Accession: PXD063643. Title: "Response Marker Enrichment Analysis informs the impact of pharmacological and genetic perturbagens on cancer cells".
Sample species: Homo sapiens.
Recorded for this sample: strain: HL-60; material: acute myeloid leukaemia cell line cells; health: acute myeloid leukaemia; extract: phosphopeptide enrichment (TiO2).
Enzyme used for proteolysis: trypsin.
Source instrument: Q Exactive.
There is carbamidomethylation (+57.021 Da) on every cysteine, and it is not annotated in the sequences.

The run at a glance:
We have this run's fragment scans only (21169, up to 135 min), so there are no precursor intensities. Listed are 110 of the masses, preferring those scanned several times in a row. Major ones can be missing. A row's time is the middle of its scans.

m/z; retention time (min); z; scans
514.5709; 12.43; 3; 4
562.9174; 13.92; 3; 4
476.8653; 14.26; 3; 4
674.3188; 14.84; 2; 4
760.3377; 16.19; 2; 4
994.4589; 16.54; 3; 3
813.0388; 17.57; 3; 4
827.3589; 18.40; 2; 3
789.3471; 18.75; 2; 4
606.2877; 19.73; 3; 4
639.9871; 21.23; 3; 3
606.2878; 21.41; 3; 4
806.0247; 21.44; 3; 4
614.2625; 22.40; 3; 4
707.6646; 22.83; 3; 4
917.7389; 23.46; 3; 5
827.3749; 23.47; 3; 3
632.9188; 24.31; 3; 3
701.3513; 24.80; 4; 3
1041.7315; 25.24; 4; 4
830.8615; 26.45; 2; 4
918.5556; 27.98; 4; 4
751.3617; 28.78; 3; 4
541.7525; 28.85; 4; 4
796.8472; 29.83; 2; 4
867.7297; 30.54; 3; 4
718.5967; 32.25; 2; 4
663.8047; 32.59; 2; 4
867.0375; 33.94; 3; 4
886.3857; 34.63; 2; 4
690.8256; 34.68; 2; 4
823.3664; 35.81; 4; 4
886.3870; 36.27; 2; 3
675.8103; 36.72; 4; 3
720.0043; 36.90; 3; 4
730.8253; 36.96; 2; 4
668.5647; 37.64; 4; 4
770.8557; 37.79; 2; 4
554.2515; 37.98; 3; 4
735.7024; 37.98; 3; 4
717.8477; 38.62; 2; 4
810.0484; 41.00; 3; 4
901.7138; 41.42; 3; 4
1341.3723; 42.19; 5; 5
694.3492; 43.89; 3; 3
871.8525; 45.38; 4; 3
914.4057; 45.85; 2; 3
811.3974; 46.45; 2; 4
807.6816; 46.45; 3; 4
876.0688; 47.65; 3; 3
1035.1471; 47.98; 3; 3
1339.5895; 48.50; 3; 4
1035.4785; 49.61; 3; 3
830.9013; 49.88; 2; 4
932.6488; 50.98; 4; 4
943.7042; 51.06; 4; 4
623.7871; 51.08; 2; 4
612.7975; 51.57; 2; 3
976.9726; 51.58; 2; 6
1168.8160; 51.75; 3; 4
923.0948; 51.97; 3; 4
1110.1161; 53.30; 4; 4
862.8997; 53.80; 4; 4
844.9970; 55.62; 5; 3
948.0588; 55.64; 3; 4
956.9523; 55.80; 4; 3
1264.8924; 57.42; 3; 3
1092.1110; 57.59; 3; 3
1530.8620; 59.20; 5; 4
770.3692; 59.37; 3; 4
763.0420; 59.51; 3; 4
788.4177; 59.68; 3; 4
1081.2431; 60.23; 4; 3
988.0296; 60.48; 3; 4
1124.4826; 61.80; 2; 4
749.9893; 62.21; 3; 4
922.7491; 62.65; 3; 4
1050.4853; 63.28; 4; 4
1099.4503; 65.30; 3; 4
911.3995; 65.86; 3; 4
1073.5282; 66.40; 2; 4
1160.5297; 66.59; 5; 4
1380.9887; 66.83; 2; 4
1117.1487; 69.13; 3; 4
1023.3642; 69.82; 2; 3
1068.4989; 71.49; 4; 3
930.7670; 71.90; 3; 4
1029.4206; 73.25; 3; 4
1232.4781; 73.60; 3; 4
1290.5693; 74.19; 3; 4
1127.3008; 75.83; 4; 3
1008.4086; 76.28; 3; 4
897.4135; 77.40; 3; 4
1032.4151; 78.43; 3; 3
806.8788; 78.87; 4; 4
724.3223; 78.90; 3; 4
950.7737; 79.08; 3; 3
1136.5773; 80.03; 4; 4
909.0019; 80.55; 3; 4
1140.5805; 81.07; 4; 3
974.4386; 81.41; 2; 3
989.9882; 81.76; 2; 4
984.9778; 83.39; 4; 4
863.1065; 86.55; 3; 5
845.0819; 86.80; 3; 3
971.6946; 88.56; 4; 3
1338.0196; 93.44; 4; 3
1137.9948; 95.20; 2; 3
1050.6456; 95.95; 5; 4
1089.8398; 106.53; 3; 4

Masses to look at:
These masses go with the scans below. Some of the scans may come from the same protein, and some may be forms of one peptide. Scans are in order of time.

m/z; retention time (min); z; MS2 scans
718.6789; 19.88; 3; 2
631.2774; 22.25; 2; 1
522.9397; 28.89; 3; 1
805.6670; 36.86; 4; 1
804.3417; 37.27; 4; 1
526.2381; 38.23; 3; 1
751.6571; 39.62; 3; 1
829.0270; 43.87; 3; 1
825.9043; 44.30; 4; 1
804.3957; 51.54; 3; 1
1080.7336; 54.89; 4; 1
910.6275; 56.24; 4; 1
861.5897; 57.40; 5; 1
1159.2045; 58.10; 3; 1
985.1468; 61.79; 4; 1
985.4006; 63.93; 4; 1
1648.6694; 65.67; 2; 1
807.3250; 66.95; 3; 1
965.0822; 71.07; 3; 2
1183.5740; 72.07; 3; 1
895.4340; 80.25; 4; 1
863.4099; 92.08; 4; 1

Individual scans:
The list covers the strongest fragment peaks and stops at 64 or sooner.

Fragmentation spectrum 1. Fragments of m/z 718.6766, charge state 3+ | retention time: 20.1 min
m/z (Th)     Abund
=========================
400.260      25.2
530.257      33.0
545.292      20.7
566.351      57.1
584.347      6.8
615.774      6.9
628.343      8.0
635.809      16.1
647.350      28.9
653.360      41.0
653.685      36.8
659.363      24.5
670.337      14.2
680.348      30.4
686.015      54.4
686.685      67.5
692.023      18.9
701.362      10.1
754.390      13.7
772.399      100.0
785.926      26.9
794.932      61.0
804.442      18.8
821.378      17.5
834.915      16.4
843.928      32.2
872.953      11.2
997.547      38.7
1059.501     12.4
Best hit: SGPKPFSAPKPQTS[Phospho]PS[Phospho]PKR
Probability: 0.75
Also possible: SGPKPFSAPKPQT[Phospho]SPS[Phospho]PKR (0.10); SGPKPFSAPKPQT[Phospho]S[Phospho]PSPKR (0.05)
Positional isomers that this scan does not fully resolve.
From: Adenylyl cyclase-associated protein 1 (CAP1, Q01518)
Annotated peaks for the first candidate:
y3: 400.260
y9-98^2: 530.257
y5-98: 566.351
int(PKPFSA): 628.343
b13-18^2: 653.360
p-98^3: 686.015
b7: 701.362
b8-18: 754.390
b8: 772.399
y15-98^2: 843.928
b10: 997.547
y9-98: 1059.501

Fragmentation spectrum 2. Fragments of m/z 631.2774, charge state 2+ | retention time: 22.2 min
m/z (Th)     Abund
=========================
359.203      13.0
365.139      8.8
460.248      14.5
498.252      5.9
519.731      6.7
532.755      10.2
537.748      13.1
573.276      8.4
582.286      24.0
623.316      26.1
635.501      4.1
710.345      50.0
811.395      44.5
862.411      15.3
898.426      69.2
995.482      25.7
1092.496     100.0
Best hit: VS[Phospho]PSTSYTPSR
Probability: 0.99
From: Mini-chromosome maintenance complex-binding protein (MCMBP, Q9BTE3)
Annotated peaks:
y3: 359.203
y4: 460.248
y9^2: 498.252
y10-98^2: 532.755
p-98^2: 582.286
y5: 623.316
y6: 710.345
y7: 811.395
y8: 898.426
y9: 995.482

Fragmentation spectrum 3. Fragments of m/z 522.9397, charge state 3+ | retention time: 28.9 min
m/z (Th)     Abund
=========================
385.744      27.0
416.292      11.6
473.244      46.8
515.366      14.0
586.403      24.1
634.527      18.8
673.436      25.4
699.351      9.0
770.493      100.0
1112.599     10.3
Best hit: KFS[Phospho]QPEPSAVLKR
Probability: 0.99
From: PML-RARA-regulated adapter molecule 1 (PRAM1, Q96QH2)
Annotated peaks:
y7^2: 385.744
y3: 416.292
b4-98: 473.244
y4: 515.366
y5: 586.403
y6: 673.436
b6-98: 699.351
y7: 770.493

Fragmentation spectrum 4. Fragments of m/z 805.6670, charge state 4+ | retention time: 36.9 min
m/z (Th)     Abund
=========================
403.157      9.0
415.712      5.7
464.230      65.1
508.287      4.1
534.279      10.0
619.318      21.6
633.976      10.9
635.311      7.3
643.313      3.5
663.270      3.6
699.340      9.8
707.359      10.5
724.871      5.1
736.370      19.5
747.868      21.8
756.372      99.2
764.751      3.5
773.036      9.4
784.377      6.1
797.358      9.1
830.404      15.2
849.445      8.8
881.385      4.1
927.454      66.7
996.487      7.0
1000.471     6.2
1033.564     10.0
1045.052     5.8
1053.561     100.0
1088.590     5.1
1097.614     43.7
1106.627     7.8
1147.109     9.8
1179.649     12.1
Best hit: GPRPGS[Phospho]PSALLPGPGRPPPPPTKPPETEAQR isolated at M+1
Probability: 0.55
Also possible: GPRPGSPS[Phospho]ALLPGPGRPPPPPTKPPETEAQR isolated at M+1 (0.05)
Positional isomers that this scan does not fully resolve.
From: RNA pseudouridylate synthase domain-containing protein 1 (RPUSD1, Q9UJJ7), if the peptide is right
Annotated peaks for the first candidate:
y7^2: 415.712
y8^2: 464.230
b11-98^2: 508.287
b6-98: 534.279
b23^3: 764.751
y7: 830.404
y8: 927.454
b10: 1000.471
b22-98^2: 1033.564
y20-17^2: 1045.052
y20^2: 1053.561
b23-98^2: 1097.614

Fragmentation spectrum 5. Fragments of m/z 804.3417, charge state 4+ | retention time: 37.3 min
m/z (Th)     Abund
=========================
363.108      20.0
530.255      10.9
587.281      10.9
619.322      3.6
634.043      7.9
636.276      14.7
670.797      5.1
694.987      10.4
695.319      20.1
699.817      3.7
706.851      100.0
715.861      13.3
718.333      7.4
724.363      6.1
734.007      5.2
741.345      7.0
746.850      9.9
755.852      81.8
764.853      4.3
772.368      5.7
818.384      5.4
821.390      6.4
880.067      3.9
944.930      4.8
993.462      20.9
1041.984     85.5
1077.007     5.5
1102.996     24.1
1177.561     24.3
Best hit: CSDVSELSSS[Phospho]PPGPYHQEPYVCKPEER
Probability: 0.20
Also possible: CS[Phospho]DVSELSSSPPGPYHQEPYVCKPEER (0.15); CSDVS[Phospho]ELSSSPPGPYHQEPYVCKPEER (0.15); CSDVSELS[Phospho]SSPPGPYHQEPYVCKPEER (0.10)
Positional isomers that this scan does not fully resolve.
From: 5'-AMP-activated protein kinase subunit beta-1 (PRKAB1, Q9Y478), if the peptide is right
Annotated peaks for the first candidate:
y4: 530.255
y17^3: 694.987
y17^3 iso1: 695.319
y6: 818.384
y15^2: 944.930
y16^2: 993.462
y17^2: 1041.984
y9: 1177.561

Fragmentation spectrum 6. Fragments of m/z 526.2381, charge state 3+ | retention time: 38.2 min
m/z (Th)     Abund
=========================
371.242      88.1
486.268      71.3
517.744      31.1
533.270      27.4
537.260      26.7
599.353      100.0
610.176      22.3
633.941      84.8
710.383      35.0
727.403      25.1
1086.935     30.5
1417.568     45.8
Best hit: SSS[Phospho]AGPEGPQLDVPR
Probability: 0.30
Also possible: SS[Phospho]SAGPEGPQLDVPR (0.30); S[Phospho]SSAGPEGPQLDVPR (0.25)
Positional isomers that this scan does not fully resolve.
From: Protein CBFA2T3 (CBFA2T3, O75081)
Annotated peaks for the first candidate:
y3: 371.242
y4: 486.268
y5: 599.353
y6-17: 710.383
y6: 727.403

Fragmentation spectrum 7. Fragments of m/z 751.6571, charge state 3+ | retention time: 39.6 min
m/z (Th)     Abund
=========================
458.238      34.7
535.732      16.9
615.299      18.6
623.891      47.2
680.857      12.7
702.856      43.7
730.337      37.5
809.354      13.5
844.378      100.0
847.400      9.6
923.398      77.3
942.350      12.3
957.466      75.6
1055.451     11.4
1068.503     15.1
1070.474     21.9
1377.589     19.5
Best hit: ANNLHSGDNFQLNDS[Phospho]EIER
Probability: 0.90
From: Oxysterol-binding protein-related protein 8 (OSBPL8, Q9BZF1)
Annotated peaks:
b10^2: 535.732
y5-98: 615.299
y6-98: 730.337
b8: 809.354
y7-98: 844.378
b9: 923.398
y7: 942.350
y8-98: 957.466
y8: 1055.451
b10: 1070.474

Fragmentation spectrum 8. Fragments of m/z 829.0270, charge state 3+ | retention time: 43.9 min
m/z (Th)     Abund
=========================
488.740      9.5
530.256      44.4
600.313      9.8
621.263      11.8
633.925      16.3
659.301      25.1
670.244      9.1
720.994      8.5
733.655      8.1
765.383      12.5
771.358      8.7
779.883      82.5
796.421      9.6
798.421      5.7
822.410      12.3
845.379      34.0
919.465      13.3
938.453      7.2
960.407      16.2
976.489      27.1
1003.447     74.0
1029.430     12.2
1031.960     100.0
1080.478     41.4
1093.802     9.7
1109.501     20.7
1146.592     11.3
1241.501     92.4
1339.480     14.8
Best hit: VAGPGPIGREPDPDS[Phospho]DWEPEER
Probability: 0.90
From: Neugrin (NGRN, Q9NPE2)
Annotated peaks:
y4: 530.256
y10-98^2: 621.263
y5: 659.301
y10^2: 670.244
y6: 845.379
y7: 960.407
y17-98^2: 1003.447
y8-98: 1029.430
y18-98^2: 1031.960
y19-98^2: 1080.478
b12: 1146.592
y10-98: 1241.501
y10: 1339.480

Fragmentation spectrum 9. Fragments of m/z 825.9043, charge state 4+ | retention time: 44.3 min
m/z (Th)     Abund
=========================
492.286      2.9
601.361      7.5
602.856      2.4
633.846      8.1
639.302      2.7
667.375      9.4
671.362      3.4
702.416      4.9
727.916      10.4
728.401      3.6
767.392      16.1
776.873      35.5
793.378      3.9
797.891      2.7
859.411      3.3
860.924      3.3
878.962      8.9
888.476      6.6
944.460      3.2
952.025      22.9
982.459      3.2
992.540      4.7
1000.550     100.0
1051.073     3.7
Best hit: SKSS[Phospho]PTSPTSCTPPPRPPVLEEWTSAAKPK
Probability: 0.20
Also possible: SKSSPTS[Phospho]PTSCTPPPRPPVLEEWTSAAKPK (0.20); S[Phospho]KSSPTSPTSCTPPPRPPVLEEWTSAAKPK (0.05); SKS[Phospho]SPTSPTSCTPPPRPPVLEEWTSAAKPK (0.05)
Positional isomers that this scan does not fully resolve.
From: RAS guanyl-releasing protein 2 (RASGRP2, Q7LDG7), if the peptide is right
Annotated peaks for the first candidate:
y6: 601.361
y18^3: 667.375
y12-17^2: 671.362
y7: 702.416
y13^2: 728.401
y17^2: 952.025
y18^2: 1000.550
y19^2: 1051.073

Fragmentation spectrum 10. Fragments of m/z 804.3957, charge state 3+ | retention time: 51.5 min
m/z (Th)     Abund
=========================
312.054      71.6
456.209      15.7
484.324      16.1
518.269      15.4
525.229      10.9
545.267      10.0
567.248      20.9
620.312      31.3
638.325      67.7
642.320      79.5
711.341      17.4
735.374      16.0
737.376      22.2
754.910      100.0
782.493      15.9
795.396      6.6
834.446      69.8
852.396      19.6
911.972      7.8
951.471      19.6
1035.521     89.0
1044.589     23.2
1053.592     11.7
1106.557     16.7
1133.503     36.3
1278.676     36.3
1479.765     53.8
Best hit: VLHSSNPVPLYAPNLS[Phospho]PPADSR
Probability: 0.90
From: Zinc finger protein 592 (ZNF592, Q92610)
Annotated peaks:
y10-98^2: 518.269
y5: 545.267
y10^2: 567.248
b6-18: 620.312
b6: 638.325
y6: 642.320
y7-98: 711.341
b7: 735.374
b8: 834.446
y10-98: 1035.521
b10: 1044.589
y11-98: 1106.557
y10: 1133.503
b12: 1278.676
y14-98: 1479.765

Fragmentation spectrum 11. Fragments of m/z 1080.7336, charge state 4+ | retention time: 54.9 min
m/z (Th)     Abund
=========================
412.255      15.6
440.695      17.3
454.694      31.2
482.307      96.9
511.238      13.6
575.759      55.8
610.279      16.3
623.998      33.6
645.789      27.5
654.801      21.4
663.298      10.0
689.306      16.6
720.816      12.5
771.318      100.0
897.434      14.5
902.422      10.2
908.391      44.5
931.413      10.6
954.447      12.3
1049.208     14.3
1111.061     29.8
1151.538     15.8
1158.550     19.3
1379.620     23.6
Best hit: DREGPTDHLESACPLNLPLQNNHTAADM[Oxidation]YLS[Phospho]PVRS[Phospho]PK
Probability: 0.30
Also possible: DREGPTDHLES[Phospho]ACPLNLPLQNNHTAADM[Oxidation]YLSPVRS[Phospho]PK (0.10)
Positional isomers that this scan does not fully resolve.
From: Retinoblastoma-associated protein (RB1, P06400), if the peptide is right
Annotated peaks for the first candidate:
b8^2: 454.694
b9^2: 511.238
b10^2: 575.759
b11-18^2: 610.279
b12-18^2: 645.789
b12^2: 654.801
b7: 771.318
b8: 908.391

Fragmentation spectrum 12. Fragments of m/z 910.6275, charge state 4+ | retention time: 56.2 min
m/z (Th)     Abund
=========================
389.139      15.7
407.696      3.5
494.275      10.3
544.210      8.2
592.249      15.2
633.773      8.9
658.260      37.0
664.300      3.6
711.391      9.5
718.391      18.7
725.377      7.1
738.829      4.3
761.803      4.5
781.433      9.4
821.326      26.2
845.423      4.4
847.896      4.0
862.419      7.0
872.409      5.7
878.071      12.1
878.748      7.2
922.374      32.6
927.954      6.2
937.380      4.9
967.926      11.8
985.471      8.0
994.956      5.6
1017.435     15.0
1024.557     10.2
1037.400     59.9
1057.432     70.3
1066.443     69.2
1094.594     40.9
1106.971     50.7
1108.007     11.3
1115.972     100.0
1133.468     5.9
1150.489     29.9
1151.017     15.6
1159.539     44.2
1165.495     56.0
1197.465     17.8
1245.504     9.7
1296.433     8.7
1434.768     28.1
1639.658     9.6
Best hit: unknown

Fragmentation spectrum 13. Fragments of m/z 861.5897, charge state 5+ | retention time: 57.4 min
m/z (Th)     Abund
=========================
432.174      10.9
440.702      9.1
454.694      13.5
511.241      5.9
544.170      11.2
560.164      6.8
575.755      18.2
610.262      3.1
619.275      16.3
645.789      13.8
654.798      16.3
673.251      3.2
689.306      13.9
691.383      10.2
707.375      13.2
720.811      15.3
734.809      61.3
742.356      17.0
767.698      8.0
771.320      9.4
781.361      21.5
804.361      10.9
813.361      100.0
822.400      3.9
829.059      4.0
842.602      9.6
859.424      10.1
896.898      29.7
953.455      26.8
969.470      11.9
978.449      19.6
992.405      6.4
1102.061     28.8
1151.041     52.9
Best hit: DREGPTDHLESACPLNLPLQNNHTAADMYLS[Phospho]PVRS[Phospho]PK
Probability: 0.55
Also possible: DREGPTDHLESACPLNLPLQNNHTAADMY[Phospho]LSPVRS[Phospho]PK (0.10); DREGPTDHLESACPLNLPLQNNHT[Phospho]AADMYLSPVRS[Phospho]PK (0.10); DREGPTDHLESACPLNLPLQNNHTAADMY[Phospho]LS[Phospho]PVRSPK (0.05)
Positional isomers that this scan does not fully resolve.
From: Retinoblastoma-associated protein (RB1, P06400)
Annotated peaks for the first candidate:
b8^2: 454.694
b9^2: 511.241
b10^2: 575.755
b11-18^2: 610.262
b11^2: 619.275
b12-18^2: 645.789
b12^2: 654.798
b13^2: 734.809
b7: 771.320
b16^2: 896.898
b17^2: 953.455
y20-98^2: 1151.041

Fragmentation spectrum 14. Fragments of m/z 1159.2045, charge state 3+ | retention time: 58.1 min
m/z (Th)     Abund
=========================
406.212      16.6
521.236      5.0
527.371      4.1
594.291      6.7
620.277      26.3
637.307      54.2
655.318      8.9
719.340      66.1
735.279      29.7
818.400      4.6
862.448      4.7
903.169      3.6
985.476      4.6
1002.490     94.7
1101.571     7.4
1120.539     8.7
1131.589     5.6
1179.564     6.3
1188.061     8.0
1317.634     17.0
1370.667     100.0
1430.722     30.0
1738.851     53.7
Best hit: KEPLYVGVDDDKANAT[Phospho]VDGLEQGYVVCPSEK
Probability: 0.35
Also possible: KEPLYVGVDDDKANATVDGLEQGY[Phospho]VVCPSEK (0.15); KEPLY[Phospho]VGVDDDKANATVDGLEQGYVVCPSEK (0.10)
Positional isomers that this scan does not fully resolve.
From: ATP-dependent RNA helicase DDX18 (DDX18, Q9NVP1), if the peptide is right
Annotated peaks for the first candidate:
y5: 620.277
y6: 719.340
y7: 818.400
b19-98^2: 985.476
b13: 1430.722

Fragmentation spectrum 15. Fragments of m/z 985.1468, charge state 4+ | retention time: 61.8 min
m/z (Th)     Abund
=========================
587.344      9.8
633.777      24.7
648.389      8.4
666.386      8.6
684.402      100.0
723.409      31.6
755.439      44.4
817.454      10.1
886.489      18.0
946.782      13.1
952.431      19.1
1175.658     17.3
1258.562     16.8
Best hit: IDEPSTPYHSMM[Oxidation]GDDEDACSDTEAT[Phospho]EAMAPDILAR
Probability: 0.10
Also possible: IDEPST[Phospho]PYHSMM[Oxidation]GDDEDACSDTEATEAMAPDILAR (0.10); IDEPSTPYHSM[Oxidation]MGDDEDACS[Phospho]DTEATEAMAPDILAR (0.10); IDEPSTPYHSMM[Oxidation]GDDEDACS[Phospho]DTEATEAMAPDILAR (0.10)
Positional isomers that this scan does not fully resolve.
From: Protein phosphatase inhibitor 2 (PPP1R2, P41236), if the peptide is right
Annotated peaks for the first candidate:
y5: 587.344
y6-18: 666.386
y6: 684.402
y7: 755.439
y8: 886.489
y18-98^2: 952.431
b11: 1258.562

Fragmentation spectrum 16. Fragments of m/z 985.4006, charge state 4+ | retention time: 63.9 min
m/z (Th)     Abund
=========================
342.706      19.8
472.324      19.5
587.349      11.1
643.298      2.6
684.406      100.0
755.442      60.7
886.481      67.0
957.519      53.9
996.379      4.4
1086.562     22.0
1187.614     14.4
Best hit: IDEPSTPYHS[Phospho]M[Oxidation]MGDDEDACSDTEATEAMAPDILAR isolated at M+1
Probability: 0.20
Also possible: IDEPST[Phospho]PYHSM[Oxidation]MGDDEDACSDTEATEAMAPDILAR isolated at M+1 (0.20); IDEPSTPYHSM[Oxidation]MGDDEDACS[Phospho]DTEATEAMAPDILAR isolated at M+1 (0.20); IDEPSTPYHSM[Oxidation]MGDDEDACSDT[Phospho]EATEAMAPDILAR isolated at M+1 (0.10)
Positional isomers that this scan does not fully resolve.
From: Protein phosphatase inhibitor 2 (PPP1R2, P41236), if the peptide is right
Annotated peaks for the first candidate:
y6^2: 342.706
y4: 472.324
y5: 587.349
b6: 643.298
y6: 684.406
y7: 755.442
y8: 886.481
y9: 957.519
y10: 1086.562
y11: 1187.614

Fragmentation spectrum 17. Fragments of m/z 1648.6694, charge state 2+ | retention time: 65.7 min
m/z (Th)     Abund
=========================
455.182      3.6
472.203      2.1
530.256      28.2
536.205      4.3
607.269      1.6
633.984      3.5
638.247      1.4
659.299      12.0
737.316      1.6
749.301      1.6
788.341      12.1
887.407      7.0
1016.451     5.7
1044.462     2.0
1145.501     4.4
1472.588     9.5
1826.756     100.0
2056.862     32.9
Best hit: YQDEVFGGFVTEPQEES[Phospho]EEEVEEPEER
Probability: 0.90
From: Ras GTPase-activating protein-binding protein 1 (G3BP1, Q13283)
Annotated peaks:
int(QDEV): 472.203
y4: 530.256
y5: 659.299
y6: 788.341
y7: 887.407
y8: 1016.451
y9: 1145.501
y12-98: 1472.588
y15-98: 1826.756

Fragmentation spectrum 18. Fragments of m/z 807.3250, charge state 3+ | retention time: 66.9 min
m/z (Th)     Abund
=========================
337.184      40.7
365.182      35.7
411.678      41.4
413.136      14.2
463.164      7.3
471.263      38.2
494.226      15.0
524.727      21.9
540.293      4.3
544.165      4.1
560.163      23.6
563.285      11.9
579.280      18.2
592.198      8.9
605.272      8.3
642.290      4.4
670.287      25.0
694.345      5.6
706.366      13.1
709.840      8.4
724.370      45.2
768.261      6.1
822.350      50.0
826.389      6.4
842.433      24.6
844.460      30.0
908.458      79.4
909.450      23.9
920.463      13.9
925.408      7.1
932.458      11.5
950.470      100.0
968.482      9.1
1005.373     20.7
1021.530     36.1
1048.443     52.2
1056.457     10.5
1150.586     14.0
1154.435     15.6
Best hit: SAMDS[Phospho]PVPASMFAPEPSS[Phospho]PGAAR
Probability: 0.70
Also possible: S[Phospho]AMDSPVPASMFAPEPSS[Phospho]PGAAR (0.10); SAMDS[Phospho]PVPASMFAPEPS[Phospho]SPGAAR (0.05)
Positional isomers that this scan does not fully resolve.
From: GTP-binding protein 1 (GTPBP1, O00178)
Annotated peaks for the first candidate:
y8^2: 411.678
y5: 471.263
y10^2: 524.727
y6-98: 540.293
int(PASMFA): 605.272
b7-98: 670.287
y8-98: 724.370
b7: 768.261
y8: 822.350
b10-98: 925.408
y10-98: 950.470
b10-18: 1005.373
y10: 1048.443
b11-98: 1056.457

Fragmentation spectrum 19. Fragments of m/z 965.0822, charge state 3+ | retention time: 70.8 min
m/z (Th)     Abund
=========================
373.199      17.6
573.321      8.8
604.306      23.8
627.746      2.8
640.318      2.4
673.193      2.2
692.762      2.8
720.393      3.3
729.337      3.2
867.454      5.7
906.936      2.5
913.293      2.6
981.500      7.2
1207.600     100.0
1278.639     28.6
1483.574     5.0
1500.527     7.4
Best hit: FKPAYNPYTEPS[Phospho]MEVFS[Phospho]YHQGLK
Probability: 0.10
Also possible: FKPAYNPYT[Phospho]EPSMEVFS[Phospho]YHQGLK (0.10); FKPAYNPYTEPSMEVFS[Phospho]Y[Phospho]HQGLK (0.05); FKPAYNPYT[Phospho]EPS[Phospho]MEVFSYHQGLK (0.05)
Positional isomers that this scan does not fully resolve.
From: Phenylalanine--tRNA ligase alpha subunit (FARSA, Q9Y285), if the peptide is right
Annotated peaks for the first candidate:
y6^2: 373.199
b8: 981.500

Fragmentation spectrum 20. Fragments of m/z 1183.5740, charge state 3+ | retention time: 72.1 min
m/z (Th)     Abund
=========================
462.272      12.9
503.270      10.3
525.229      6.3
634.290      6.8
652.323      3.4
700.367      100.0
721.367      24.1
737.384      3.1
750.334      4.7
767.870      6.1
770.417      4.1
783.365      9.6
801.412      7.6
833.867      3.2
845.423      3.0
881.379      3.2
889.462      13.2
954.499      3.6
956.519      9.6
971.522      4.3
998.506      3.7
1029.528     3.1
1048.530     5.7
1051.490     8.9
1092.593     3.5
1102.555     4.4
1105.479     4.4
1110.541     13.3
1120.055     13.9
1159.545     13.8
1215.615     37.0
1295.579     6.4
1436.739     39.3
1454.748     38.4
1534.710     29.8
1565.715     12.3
Best hit: GAMPPAPVPAGTPAPPGPATMM[Oxidation]PDGT[Phospho]LGLTPPTTER isolated at M+1
Probability: 0.30
Also possible: GAMPPAPVPAGTPAPPGPATMM[Oxidation]PDGTLGLT[Phospho]PPTTER isolated at M+1 (0.25)
Positional isomers that this scan does not fully resolve.
From: Non-POU domain-containing octamer-binding protein (NONO, Q15233), if the peptide is right
Annotated peaks for the first candidate:
int(PPAPV): 462.272
y6: 700.367
b8: 721.367
y14^2: 767.870
y7: 801.412
b10: 889.462
y9-17: 954.499
y9: 971.522
b12-18: 1029.528
b14: 1215.615
y14-98: 1436.739
y14: 1534.710

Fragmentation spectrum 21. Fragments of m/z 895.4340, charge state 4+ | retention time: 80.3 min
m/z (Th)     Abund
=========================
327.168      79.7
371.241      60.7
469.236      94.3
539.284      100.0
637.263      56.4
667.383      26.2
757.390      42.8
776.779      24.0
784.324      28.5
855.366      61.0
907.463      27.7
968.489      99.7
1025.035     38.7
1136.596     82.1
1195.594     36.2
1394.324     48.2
Best hit: KILDPNTGEPAPVLSS[Phospho]PPPADVSTFLAFPS[Phospho]PEK
Probability: 0.25
Also possible: KILDPNTGEPAPVLSSPPPADVS[Phospho]TFLAFPS[Phospho]PEK (0.15); KILDPNTGEPAPVLSSPPPADVST[Phospho]FLAFPS[Phospho]PEK (0.10); KILDPNTGEPAPVLS[Phospho]SPPPADVSTFLAFPS[Phospho]PEK (0.05)
Positional isomers that this scan does not fully resolve.
From: Ran GTPase-activating protein 1 (RANGAP1, P46060), if the peptide is right
Annotated peaks for the first candidate:
y5-98: 539.284
y5: 637.263
y7-98: 757.390
y6: 784.324
y7: 855.366
b9: 968.489
b11: 1136.596

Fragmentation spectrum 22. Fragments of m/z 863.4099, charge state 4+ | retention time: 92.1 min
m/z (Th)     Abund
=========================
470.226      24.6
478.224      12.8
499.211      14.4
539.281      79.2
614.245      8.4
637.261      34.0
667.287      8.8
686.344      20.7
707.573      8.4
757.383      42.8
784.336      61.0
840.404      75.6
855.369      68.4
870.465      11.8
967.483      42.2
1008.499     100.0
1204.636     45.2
Best hit: ILDPNTGEPAPVLSS[Phospho]PPPADVSTFLAFPS[Phospho]PEK
Probability: 0.35
Also possible: ILDPNTGEPAPVLSSPPPADVS[Phospho]TFLAFPS[Phospho]PEK (0.10); ILDPNTGEPAPVLS[Phospho]SPPPADVSTFLAFPS[Phospho]PEK (0.10)
Positional isomers that this scan does not fully resolve.
From: Ran GTPase-activating protein 1 (RANGAP1, P46060), if the peptide is right
Annotated peaks for the first candidate:
int(PADVS): 470.226
y5-98: 539.281
y5: 637.261
y6-98: 686.344
y7-98: 757.383
y6: 784.336
b8: 840.404
y7: 855.369
y8-98: 870.465
b10: 1008.499
b12: 1204.636

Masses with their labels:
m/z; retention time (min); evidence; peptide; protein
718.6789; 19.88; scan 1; SGPKPFSAPKPQTS[Phospho]PS[Phospho]PKR (site uncertain); CAP1
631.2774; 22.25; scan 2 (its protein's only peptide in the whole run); VS[Phospho]PSTSYTPSR; MCMBP (rests on one peptide)
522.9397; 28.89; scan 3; KFS[Phospho]QPEPSAVLKR; PRAM1
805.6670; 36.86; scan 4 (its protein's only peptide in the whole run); GPRPGS[Phospho]PSALLPGPGRPPPPPTKPPETEAQR isolated at M+1 (uncertain); RPUSD1, if the peptide is right (rests on one peptide)
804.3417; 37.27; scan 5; CSDVSELSSS[Phospho]PPGPYHQEPYVCKPEER (only a guess); PRKAB1, if the peptide is right
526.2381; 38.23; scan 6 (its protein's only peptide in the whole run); SSS[Phospho]AGPEGPQLDVPR (site uncertain); CBFA2T3 (rests on one peptide)
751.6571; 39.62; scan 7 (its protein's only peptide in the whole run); ANNLHSGDNFQLNDS[Phospho]EIER; OSBPL8 (rests on one peptide)
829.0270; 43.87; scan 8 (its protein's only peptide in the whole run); VAGPGPIGREPDPDS[Phospho]DWEPEER; NGRN (rests on one peptide)
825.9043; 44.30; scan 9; SKSS[Phospho]PTSPTSCTPPPRPPVLEEWTSAAKPK (only a guess); RASGRP2, if the peptide is right
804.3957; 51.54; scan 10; VLHSSNPVPLYAPNLS[Phospho]PPADSR; ZNF592
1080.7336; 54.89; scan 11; DREGPTDHLESACPLNLPLQNNHTAADM[Oxidation]YLS[Phospho]PVRS[Phospho]PK (only a guess); RB1, if the peptide is right
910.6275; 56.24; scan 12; unknown; -
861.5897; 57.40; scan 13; DREGPTDHLESACPLNLPLQNNHTAADMYLS[Phospho]PVRS[Phospho]PK (site uncertain); RB1
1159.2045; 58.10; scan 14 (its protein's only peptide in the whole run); KEPLYVGVDDDKANAT[Phospho]VDGLEQGYVVCPSEK (only a guess); DDX18, if the peptide is right (rests on one peptide)
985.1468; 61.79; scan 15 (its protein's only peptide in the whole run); IDEPSTPYHSMM[Oxidation]GDDEDACSDTEAT[Phospho]EAMAPDILAR (only a guess); PPP1R2, if the peptide is right (rests on one peptide)
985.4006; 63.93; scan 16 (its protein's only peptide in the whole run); IDEPSTPYHS[Phospho]M[Oxidation]MGDDEDACSDTEATEAMAPDILAR isolated at M+1 (only a guess); PPP1R2, if the peptide is right (rests on one peptide)
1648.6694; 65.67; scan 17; YQDEVFGGFVTEPQEES[Phospho]EEEVEEPEER; G3BP1
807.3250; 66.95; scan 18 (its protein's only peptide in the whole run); SAMDS[Phospho]PVPASMFAPEPSS[Phospho]PGAAR (site uncertain); GTPBP1 (rests on one peptide)
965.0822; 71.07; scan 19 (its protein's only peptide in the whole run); FKPAYNPYTEPS[Phospho]MEVFS[Phospho]YHQGLK (only a guess); FARSA, if the peptide is right (rests on one peptide)
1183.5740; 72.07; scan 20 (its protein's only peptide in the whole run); GAMPPAPVPAGTPAPPGPATMM[Oxidation]PDGT[Phospho]LGLTPPTTER isolated at M+1 (only a guess); NONO, if the peptide is right (rests on one peptide)
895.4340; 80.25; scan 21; KILDPNTGEPAPVLSS[Phospho]PPPADVSTFLAFPS[Phospho]PEK (only a guess); RANGAP1, if the peptide is right
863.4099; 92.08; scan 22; ILDPNTGEPAPVLSS[Phospho]PPPADVSTFLAFPS[Phospho]PEK (only a guess); RANGAP1, if the peptide is right